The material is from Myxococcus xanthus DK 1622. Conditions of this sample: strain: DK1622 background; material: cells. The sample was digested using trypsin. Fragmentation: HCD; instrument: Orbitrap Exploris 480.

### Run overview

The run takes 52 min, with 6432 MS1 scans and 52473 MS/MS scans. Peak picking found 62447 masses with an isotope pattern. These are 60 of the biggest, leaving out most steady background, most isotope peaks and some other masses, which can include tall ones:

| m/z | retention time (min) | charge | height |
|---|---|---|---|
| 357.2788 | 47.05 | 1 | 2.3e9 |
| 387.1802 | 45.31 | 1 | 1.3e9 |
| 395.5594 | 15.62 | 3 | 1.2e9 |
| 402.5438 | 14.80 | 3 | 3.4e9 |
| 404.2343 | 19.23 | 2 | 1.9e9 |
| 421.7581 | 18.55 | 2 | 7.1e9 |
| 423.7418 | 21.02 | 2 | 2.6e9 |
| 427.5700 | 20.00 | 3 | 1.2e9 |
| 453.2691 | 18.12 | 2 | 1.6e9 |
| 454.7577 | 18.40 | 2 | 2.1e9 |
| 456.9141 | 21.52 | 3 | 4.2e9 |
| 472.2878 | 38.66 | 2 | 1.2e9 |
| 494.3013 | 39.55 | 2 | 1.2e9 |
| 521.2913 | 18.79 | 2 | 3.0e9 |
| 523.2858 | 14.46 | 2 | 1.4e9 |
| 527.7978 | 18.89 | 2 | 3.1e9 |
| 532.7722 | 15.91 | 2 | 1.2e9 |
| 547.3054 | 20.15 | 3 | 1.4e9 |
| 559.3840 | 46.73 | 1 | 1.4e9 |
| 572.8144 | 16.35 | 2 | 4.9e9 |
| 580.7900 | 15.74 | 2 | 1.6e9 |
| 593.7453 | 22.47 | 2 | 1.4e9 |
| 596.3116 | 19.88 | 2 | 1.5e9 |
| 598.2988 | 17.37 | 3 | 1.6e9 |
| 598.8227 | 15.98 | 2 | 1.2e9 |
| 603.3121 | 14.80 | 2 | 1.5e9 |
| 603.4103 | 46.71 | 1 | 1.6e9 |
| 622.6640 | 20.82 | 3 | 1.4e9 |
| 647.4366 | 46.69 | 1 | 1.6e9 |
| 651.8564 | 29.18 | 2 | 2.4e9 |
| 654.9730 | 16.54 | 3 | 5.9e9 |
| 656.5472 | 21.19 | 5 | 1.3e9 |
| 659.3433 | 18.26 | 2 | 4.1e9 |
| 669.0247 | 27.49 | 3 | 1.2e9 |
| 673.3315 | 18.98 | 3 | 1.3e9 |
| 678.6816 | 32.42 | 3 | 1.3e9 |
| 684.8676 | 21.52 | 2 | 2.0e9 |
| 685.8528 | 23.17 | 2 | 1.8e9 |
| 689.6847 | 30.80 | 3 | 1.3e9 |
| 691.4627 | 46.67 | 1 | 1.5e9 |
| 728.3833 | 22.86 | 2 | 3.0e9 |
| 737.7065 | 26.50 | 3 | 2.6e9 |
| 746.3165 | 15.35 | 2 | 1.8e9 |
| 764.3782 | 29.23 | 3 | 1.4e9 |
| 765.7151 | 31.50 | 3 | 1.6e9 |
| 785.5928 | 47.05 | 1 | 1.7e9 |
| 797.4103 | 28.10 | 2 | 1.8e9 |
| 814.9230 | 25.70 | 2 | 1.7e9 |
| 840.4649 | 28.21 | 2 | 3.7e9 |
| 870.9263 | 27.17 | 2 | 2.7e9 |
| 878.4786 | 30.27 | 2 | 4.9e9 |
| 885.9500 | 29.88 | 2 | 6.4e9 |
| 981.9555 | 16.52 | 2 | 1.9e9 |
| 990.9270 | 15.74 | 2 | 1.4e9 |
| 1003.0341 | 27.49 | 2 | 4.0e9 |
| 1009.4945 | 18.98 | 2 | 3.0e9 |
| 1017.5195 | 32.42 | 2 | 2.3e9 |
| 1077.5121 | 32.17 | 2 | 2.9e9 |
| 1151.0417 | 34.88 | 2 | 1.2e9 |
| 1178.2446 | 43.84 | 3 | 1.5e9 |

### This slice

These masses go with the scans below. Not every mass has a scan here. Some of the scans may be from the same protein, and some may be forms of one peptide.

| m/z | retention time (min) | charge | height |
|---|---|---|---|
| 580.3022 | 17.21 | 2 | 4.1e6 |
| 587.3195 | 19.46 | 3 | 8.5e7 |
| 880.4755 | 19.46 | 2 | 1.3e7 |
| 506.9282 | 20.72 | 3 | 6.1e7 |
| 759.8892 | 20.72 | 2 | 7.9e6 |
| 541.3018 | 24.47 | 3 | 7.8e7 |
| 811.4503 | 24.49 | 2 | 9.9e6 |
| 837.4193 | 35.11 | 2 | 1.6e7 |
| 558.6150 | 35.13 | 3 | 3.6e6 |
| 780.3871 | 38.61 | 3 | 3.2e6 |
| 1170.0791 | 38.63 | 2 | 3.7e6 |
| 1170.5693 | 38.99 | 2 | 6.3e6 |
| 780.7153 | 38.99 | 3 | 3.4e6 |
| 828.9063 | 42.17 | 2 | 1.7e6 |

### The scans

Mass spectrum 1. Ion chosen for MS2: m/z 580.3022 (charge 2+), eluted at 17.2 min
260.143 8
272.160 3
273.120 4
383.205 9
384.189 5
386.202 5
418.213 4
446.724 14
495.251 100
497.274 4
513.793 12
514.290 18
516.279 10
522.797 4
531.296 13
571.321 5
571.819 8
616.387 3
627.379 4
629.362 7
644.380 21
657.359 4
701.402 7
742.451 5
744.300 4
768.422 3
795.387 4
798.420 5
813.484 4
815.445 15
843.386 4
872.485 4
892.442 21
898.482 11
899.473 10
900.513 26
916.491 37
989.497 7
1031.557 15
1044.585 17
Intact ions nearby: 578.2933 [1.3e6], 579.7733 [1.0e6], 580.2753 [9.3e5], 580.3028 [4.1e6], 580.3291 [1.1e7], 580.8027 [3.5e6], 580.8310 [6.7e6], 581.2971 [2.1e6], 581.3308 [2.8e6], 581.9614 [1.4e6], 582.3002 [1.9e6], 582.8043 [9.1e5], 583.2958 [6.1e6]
Peak identities: 446.724 = y8^2+; 495.251 = y9^2+; 795.387 = y7; 892.442 = y8; 989.497 = y9
Candidates, best first:
- GLPPSSPDYVK - 0.90
Protein: Peptidase, M16 (Pitrilysin) family (MXAN_1624, Q1DBU7)

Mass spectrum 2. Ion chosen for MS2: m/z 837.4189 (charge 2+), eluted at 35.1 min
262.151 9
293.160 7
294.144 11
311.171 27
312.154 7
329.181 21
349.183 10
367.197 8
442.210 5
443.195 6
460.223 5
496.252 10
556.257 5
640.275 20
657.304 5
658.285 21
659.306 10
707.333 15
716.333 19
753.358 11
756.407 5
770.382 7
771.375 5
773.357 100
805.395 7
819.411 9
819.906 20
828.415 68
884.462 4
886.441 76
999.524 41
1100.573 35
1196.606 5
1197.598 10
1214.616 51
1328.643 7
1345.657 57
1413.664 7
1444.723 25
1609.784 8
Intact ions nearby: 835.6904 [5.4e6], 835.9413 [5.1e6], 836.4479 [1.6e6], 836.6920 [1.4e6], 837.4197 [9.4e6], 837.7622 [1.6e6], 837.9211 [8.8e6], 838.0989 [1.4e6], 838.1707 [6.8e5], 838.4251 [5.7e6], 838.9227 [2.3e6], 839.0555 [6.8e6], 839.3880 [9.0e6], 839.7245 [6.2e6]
Peak identities: 262.151 = y2; 311.171 = b3-18; 312.154 = b3-17; 329.181 = b3; 349.183 = y3; 442.210 = b4-18; 443.195 = b4-17; 460.223 = b4; 496.252 = y4; 556.257 = b5-18; 657.304 = b6-18; 658.285 = b6-17; 716.333 = y6; 770.382 = b7-18; 771.375 = b7-17; 773.357 = y7; 828.415 = precursor-18^2+; 884.462 = b8-17; 886.441 = y8; 999.524 = y9; 1100.573 = y10; 1196.606 = y11-18; 1197.598 = y11-17; 1214.616 = y11; 1345.657 = y12; 1444.723 = y13
Candidates, best first:
- QTVMNTLLGGYFSSR - 0.99
Protein: Peptidase, M16 (Pitrilysin) family (MXAN_1624, Q1DBU7)

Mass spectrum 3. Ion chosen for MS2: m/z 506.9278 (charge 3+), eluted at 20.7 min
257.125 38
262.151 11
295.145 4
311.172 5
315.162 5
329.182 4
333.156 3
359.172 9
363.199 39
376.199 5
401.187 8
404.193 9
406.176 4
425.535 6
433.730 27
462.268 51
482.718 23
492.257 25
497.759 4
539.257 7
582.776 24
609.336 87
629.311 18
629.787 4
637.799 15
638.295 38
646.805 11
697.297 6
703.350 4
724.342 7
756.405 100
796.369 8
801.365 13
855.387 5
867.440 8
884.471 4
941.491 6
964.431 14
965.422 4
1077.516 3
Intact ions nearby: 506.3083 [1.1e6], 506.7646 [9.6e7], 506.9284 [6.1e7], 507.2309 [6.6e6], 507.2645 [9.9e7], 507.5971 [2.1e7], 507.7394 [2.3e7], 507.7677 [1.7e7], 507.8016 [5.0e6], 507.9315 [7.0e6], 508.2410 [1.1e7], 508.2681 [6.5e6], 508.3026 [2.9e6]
Peak identities: 311.172 = internal LQS-18; 315.162 = y5^2+; 329.182 = internal LQS; 401.187 = y7^2+; 482.718 = y8^2+; 492.257 = y4; 539.257 = y9^2+; 582.776 = y10^2+; 629.311 = y5; 637.799 = y11-18^2+; 638.295 = y11-17^2+; 646.805 = y11^2+; 703.350 = y12^2+; 801.365 = y7; 964.431 = y8; 1077.516 = y9
Candidates, best first:
- LLQSLYGDHPYGR - 0.99
Protein: Peptidase, M16 (Pitrilysin) family (MXAN_1624, Q1DBU7)
Looks chimeric with: AGQFFVTSR (2+, m/z 506.76): 257.125 = b3; 262.151 = y2; 363.199 = y3; 404.193 = b4; 462.268 = y4; 609.336 = y5; 756.405 = y6; 941.491 = y8

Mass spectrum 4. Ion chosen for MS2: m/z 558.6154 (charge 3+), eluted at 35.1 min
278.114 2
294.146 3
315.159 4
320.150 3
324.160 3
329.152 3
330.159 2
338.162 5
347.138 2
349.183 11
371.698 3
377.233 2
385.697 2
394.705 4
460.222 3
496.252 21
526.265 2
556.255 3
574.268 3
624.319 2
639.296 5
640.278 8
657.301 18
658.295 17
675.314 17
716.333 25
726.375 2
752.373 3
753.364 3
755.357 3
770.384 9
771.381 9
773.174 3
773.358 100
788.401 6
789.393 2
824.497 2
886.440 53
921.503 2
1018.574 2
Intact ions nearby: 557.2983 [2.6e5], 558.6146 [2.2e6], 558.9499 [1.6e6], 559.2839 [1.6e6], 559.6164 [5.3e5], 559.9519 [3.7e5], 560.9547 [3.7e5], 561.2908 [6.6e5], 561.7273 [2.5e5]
Same neutral mass as scan 2, at another charge and at about the same time. Recurring here: scan 2's b4, y3, y4, y6, y7 and y8.
Peak identities: 278.114 = internal GGY; 330.159 = y5^2+; 347.138 = internal MNT; 349.183 = y3; 460.222 = b4; 496.252 = y4; 556.255 = b5-18; 574.268 = b5; 657.301 = b6-18; 658.295 = b6-17; 675.314 = b6; 716.333 = y6; 770.384 = b7-18; 773.358 = y7; 788.401 = b7; 886.440 = y8
Candidates, best first:
- QTVMNTLLGGYFSSR - 0.99
Protein: Peptidase, M16 (Pitrilysin) family (MXAN_1624, Q1DBU7)

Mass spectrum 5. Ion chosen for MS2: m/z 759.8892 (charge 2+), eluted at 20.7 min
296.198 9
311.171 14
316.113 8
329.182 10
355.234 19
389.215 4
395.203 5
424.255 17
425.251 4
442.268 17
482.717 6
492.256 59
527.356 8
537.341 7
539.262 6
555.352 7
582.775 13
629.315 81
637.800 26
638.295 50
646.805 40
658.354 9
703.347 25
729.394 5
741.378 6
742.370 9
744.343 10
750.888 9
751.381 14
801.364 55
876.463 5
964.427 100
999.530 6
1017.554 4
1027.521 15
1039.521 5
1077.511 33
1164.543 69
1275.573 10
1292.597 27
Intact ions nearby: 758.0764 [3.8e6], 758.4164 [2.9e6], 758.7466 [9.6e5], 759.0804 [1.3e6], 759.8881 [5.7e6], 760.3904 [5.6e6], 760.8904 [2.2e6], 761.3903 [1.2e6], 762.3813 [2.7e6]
Same neutral mass as scan 3, in a different charge state and at about the same time. Shared peaks include that scan's y7, y8, y8^2+, y9, y9^2+, y10^2+, y11^2+ and y12^2+.
Peak identities: 311.171 = internal LQS-18; 329.182 = internal LQS; 355.234 = b3; 395.203 = y3; 424.255 = b4-18; 442.268 = b4; 482.717 = y8^2+; 492.256 = y4; 527.356 = a5; 537.341 = b5-18; 539.262 = y9^2+; 555.352 = b5; 582.775 = y10^2+; 629.315 = y5; 637.800 = y11-18^2+; 638.295 = y11-17^2+; 646.805 = y11^2+; 703.347 = y12^2+; 744.343 = y6; 750.888 = precursor-18^2+; 751.381 = precursor-17^2+; 801.364 = y7; 964.427 = y8; 999.530 = a9; 1027.521 = b9; 1077.511 = y9; 1164.543 = y10; 1275.573 = y11-17; 1292.597 = y11
Candidates, best first:
- LLQSLYGDHPYGR - 0.99
Protein: Peptidase, M16 (Pitrilysin) family (MXAN_1624, Q1DBU7)

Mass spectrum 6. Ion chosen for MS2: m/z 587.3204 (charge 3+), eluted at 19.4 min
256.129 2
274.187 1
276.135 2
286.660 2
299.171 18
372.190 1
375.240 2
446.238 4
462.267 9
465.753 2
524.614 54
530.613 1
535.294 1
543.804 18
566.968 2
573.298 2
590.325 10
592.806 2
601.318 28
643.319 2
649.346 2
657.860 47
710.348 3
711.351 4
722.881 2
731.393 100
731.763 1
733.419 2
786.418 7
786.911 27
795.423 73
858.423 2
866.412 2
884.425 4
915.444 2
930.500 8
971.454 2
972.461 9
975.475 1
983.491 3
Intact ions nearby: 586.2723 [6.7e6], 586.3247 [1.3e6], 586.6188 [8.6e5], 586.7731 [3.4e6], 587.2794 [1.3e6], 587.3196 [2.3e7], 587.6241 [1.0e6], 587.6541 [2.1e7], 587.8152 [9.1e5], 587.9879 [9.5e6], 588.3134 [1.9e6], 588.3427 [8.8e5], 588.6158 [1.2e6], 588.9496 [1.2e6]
Peak identities: 274.187 = y2; 276.135 = internal QF; 286.660 = y5-18^2+; 299.171 = b3; 372.190 = internal GSVQ; 446.238 = b4; 462.267 = y4; 465.753 = y9^2+; 535.294 = y10-17^2+; 543.804 = y10^2+; 573.298 = y5-17; 590.325 = y5; 592.806 = y11-17^2+; 601.318 = y11^2+; 649.346 = y12-17^2+; 657.860 = y12^2+; 722.881 = y13-17^2+; 731.393 = y13^2+; 786.418 = y14-18^2+; 786.911 = y14-17^2+; 795.423 = y14^2+; 930.500 = y9
Candidates, best first:
- AVQFIDRPGSVQSTVR - 0.99
Protein: Peptidase, M16 (Pitrilysin) family (MXAN_1624, Q1DBU7)

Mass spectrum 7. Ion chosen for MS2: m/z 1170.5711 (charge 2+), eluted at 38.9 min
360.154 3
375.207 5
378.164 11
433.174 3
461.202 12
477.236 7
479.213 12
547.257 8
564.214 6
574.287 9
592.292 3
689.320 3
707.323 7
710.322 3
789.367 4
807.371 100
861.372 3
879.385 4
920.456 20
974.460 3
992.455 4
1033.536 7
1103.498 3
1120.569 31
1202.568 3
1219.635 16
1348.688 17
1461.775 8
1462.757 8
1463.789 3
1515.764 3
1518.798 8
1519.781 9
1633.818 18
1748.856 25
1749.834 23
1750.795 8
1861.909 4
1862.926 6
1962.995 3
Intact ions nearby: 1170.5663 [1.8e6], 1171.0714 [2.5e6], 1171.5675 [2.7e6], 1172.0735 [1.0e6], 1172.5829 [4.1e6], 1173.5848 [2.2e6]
Peak identities: 360.154 = b3-18; 375.207 = y3; 378.164 = b3; 433.174 = internal PYGD; 461.202 = b4-18; 477.236 = internal FTLD; 479.213 = b4; 547.257 = y5; 564.214 = internal PYGDM; 574.287 = b5-18; 592.292 = b5; 689.320 = b6-18; 707.323 = b6; 710.322 = y6; 789.367 = y7-18; 807.371 = y7; 861.372 = b8-18; 879.385 = b8; 920.456 = y8; 974.460 = b9-18; 992.455 = b9; 1033.536 = y9; 1103.498 = b10-18; 1120.569 = y10; 1202.568 = b11-18; 1219.635 = y11; 1348.688 = y12; 1461.775 = y13; 1515.764 = b14-18; 1518.798 = y14; 1633.818 = y15; 1748.856 = y16; 1861.909 = y17; 1862.926 = y17 13C; 1962.995 = y18
Candidates, best first:
- TEFTLDN[+0.9840]GLEVSLLPYGDMPK - 0.95
Protein: Peptidase, M16 (Pitrilysin) family (MXAN_1624, Q1DBU7)

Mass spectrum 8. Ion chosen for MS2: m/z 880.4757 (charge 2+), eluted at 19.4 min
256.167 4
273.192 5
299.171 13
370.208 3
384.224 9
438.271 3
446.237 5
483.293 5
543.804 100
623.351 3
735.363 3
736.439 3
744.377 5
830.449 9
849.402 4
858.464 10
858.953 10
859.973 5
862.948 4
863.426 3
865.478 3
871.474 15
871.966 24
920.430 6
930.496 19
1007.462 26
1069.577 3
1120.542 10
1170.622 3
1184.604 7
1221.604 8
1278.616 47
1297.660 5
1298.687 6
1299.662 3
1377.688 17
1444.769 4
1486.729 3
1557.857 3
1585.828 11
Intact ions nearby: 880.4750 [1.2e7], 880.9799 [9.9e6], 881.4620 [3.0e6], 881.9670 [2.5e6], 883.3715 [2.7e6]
The same neutral mass as scan 6, in a different charge state and at about the same time. Recurring here: that scan's b3, b4, y9 and y10^2+.
Peak identities: 299.171 = b3; 446.237 = b4; 543.804 = y10^2+; 735.363 = b14-17^2+; 830.449 = b7; 871.474 = precursor-18^2+; 871.966 = precursor-17^2+; 930.496 = y9; 1069.577 = y10-17; 1170.622 = b11; 1184.604 = y11-17; 1298.687 = b12; 1585.828 = b15
Candidates, best first:
- AVQFIDRPGSVQSTVR - 0.90
Protein: Peptidase, M16 (Pitrilysin) family (MXAN_1624, Q1DBU7)

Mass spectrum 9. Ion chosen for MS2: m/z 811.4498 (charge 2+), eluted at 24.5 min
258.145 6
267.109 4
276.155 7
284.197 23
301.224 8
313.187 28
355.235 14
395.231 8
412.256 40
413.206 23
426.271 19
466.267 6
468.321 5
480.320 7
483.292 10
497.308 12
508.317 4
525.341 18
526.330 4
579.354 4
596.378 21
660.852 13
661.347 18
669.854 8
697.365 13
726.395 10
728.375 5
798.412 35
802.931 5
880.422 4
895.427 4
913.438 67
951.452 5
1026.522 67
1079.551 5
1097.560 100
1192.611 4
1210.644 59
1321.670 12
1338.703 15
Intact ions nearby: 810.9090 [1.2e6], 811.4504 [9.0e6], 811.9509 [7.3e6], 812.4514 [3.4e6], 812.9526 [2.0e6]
Peak identities: 258.145 = y2-18; 267.109 = internal HE; 276.155 = y2; 284.197 = b3; 313.187 = internal AIQ; 355.235 = internal IQL; 395.231 = b4-17; 412.256 = b4; 426.271 = internal AIQL; 508.317 = b5-17; 525.341 = b5; 579.354 = b6-17; 596.378 = b6; 660.852 = y12-18^2+; 661.347 = y12-17^2+; 669.854 = y12^2+; 697.365 = y6; 726.395 = y13^2+; 798.412 = y7; 802.931 = precursor-17^2+; 895.427 = y8-18; 913.438 = y8; 1026.522 = y9; 1079.551 = y10-18; 1097.560 = y10; 1210.644 = y11; 1321.670 = y12-17; 1338.703 = y12
Candidates, best first:
- VAIQLAIDTGNIHEK - 0.99
Protein: Peptidase, M16 (Pitrilysin) family (MXAN_1624, Q1DBU7)

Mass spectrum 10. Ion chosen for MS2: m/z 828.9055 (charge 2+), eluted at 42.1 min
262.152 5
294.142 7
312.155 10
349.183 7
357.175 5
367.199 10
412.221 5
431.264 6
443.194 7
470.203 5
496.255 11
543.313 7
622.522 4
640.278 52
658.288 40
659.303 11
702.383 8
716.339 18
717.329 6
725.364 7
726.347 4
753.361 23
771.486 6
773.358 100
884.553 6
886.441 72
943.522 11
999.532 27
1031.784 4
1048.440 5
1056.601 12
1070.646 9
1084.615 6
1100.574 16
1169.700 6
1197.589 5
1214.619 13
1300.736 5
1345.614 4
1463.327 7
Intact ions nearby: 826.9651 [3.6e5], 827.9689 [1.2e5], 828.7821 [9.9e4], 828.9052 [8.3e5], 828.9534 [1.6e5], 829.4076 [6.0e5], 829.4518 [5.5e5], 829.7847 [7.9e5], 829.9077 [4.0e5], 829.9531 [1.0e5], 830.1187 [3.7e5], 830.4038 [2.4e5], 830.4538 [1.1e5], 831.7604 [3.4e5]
Compared with scan 2, this peptide measures about 17.03 Da lighter. Shared peaks include that scan's y3, y4, y6, y7, y8, y9, y10 and y11. Shifted by that mass: scan 2's b3 to 312.155, b4 to 443.194.
Peak identities: 262.152 = y2; 294.142 = b3-18; 312.155 = b3; 349.183 = y3; 443.194 = b4; 496.255 = y4; 640.278 = b6-18; 658.288 = b6; 716.339 = y6; 753.361 = b7-18; 773.358 = y7; 886.441 = y8; 999.532 = y9; 1100.574 = y10; 1197.589 = y11-17; 1214.619 = y11
Candidates, best first:
- [-17.0265]-QTVMNTLLGGYFSSR - 0.99
Protein: Peptidase, M16 (Pitrilysin) family (MXAN_1624, Q1DBU7)
Looks chimeric with: EVQMLLLQVLEEGR (2+, m/z 828.95): 357.175 = b3; 702.383 = y6; 943.522 = y8; 1056.601 = y9; 1300.736 = y11

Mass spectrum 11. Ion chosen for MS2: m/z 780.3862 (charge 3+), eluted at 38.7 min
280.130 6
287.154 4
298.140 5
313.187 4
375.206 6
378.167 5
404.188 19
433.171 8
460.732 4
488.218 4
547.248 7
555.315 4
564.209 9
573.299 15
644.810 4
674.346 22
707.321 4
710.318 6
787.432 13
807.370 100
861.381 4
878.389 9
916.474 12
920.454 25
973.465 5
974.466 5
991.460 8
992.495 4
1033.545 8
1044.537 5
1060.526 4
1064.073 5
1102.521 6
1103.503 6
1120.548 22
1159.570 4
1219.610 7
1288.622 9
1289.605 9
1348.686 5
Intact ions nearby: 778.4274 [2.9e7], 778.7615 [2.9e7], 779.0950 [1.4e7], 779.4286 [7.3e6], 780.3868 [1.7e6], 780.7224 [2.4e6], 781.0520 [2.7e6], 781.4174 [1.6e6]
Against scan 7, this peptide measures about 0.99 Da lighter. Recurring here: that scan's b6, y3, y5, y6, y7, y8, y9 and y12. Moved by the same mass: scan 7's b8 to 878.389, b9 to 991.460.
Peak identities: 375.206 = y3; 378.167 = b3; 404.188 = y7^2+; 433.171 = internal PYGD; 460.732 = y8^2+; 547.248 = y5; 564.209 = internal PYGDM; 707.321 = b6; 710.318 = y6; 807.370 = y7; 878.389 = b8; 920.454 = y8; 973.465 = b9-18; 974.466 = b9-18 13C; 991.460 = b9; 1033.545 = y9; 1348.686 = y12
Candidates, best first:
- TEFTLDNGLEVSLLPYGDMPK - 0.99
Protein: Peptidase, M16 (Pitrilysin) family (MXAN_1624, Q1DBU7)
Looks chimeric with: ALGALELAASLTADGAEITPETAR (3+, m/z 781.08): 313.187 = b4; 555.315 = b6; 573.299 = y5; 674.346 = y6; 787.432 = y7; 916.474 = y8; 1044.537 = y10

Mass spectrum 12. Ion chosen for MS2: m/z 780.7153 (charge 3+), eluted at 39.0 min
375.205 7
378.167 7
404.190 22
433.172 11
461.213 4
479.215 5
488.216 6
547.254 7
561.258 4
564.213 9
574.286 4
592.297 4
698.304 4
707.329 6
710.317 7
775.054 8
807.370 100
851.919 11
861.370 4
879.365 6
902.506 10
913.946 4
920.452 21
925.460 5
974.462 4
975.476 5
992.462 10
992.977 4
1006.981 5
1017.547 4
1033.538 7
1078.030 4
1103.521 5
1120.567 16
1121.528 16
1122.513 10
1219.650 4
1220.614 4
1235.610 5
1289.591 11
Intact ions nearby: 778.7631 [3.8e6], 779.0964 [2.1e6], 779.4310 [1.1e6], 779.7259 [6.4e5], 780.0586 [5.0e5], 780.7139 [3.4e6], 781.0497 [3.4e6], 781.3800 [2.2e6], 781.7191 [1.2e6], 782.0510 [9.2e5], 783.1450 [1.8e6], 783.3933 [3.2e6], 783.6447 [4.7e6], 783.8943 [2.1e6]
The same neutral mass as scan 7, in a different charge state and at about the same time. Shared peaks include that scan's y3, y5, y6, y7, y8, y9, y10 and y11.
Peak identities: 375.205 = y3; 378.167 = b3; 404.190 = y7^2+; 433.172 = internal PYGD; 479.215 = b4; 547.254 = y5; 564.213 = internal PYGDM; 574.286 = b5-18; 592.297 = b5; 707.329 = b6; 710.317 = y6; 807.370 = y7; 861.370 = b8-18; 879.365 = b8; 920.452 = y8; 992.462 = b9; 1033.538 = y9; 1120.567 = y10; 1219.650 = y11; 1289.591 = b12-18
Candidates, best first:
- TEFTLDN[+0.9840]GLEVSLLPYGDMPK - 0.95
Protein: Peptidase, M16 (Pitrilysin) family (MXAN_1624, Q1DBU7)

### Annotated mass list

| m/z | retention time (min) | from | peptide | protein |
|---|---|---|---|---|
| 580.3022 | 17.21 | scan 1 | GLPPSSPDYVK | Peptidase, M16 (Pitrilysin) family (Q1DBU7) |
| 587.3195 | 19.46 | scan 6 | AVQFIDRPGSVQSTVR | Peptidase, M16 (Pitrilysin) family (Q1DBU7) |
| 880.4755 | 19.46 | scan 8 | AVQFIDRPGSVQSTVR | Peptidase, M16 (Pitrilysin) family (Q1DBU7) |
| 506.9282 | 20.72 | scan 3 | LLQSLYGDHPYGR | Peptidase, M16 (Pitrilysin) family (Q1DBU7) |
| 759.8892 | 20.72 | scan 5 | LLQSLYGDHPYGR | Peptidase, M16 (Pitrilysin) family (Q1DBU7) |
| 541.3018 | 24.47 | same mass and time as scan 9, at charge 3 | VAIQLAIDTGNIHEK | Peptidase, M16 (Pitrilysin) family (Q1DBU7) |
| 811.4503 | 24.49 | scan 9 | VAIQLAIDTGNIHEK | Peptidase, M16 (Pitrilysin) family (Q1DBU7) |
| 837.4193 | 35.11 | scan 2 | QTVMNTLLGGYFSSR | Peptidase, M16 (Pitrilysin) family (Q1DBU7) |
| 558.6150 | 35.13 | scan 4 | QTVMNTLLGGYFSSR | Peptidase, M16 (Pitrilysin) family (Q1DBU7) |
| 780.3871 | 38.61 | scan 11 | TEFTLDNGLEVSLLPYGDMPK | Peptidase, M16 (Pitrilysin) family (Q1DBU7) |
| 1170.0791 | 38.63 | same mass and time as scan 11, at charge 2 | TEFTLDNGLEVSLLPYGDMPK | Peptidase, M16 (Pitrilysin) family (Q1DBU7) |
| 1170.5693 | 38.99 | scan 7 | TEFTLDN[+0.9840]GLEVSLLPYGDMPK | Peptidase, M16 (Pitrilysin) family (Q1DBU7) |
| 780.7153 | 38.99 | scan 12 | TEFTLDN[+0.9840]GLEVSLLPYGDMPK | Peptidase, M16 (Pitrilysin) family (Q1DBU7) |
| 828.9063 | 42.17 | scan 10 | [-17.0265]-QTVMNTLLGGYFSSR | Peptidase, M16 (Pitrilysin) family (Q1DBU7) |

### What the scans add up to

- Scans 1, 2, 3, 4, 5, 6, 7, 8, 9, 10, 11 and 12: 6 peptides of Peptidase, M16 (Pitrilysin) family (MXAN_1624, Q1DBU7). These scans cover residues 54-89, 193-205, 276-291 and 296-321 of its 473 residues.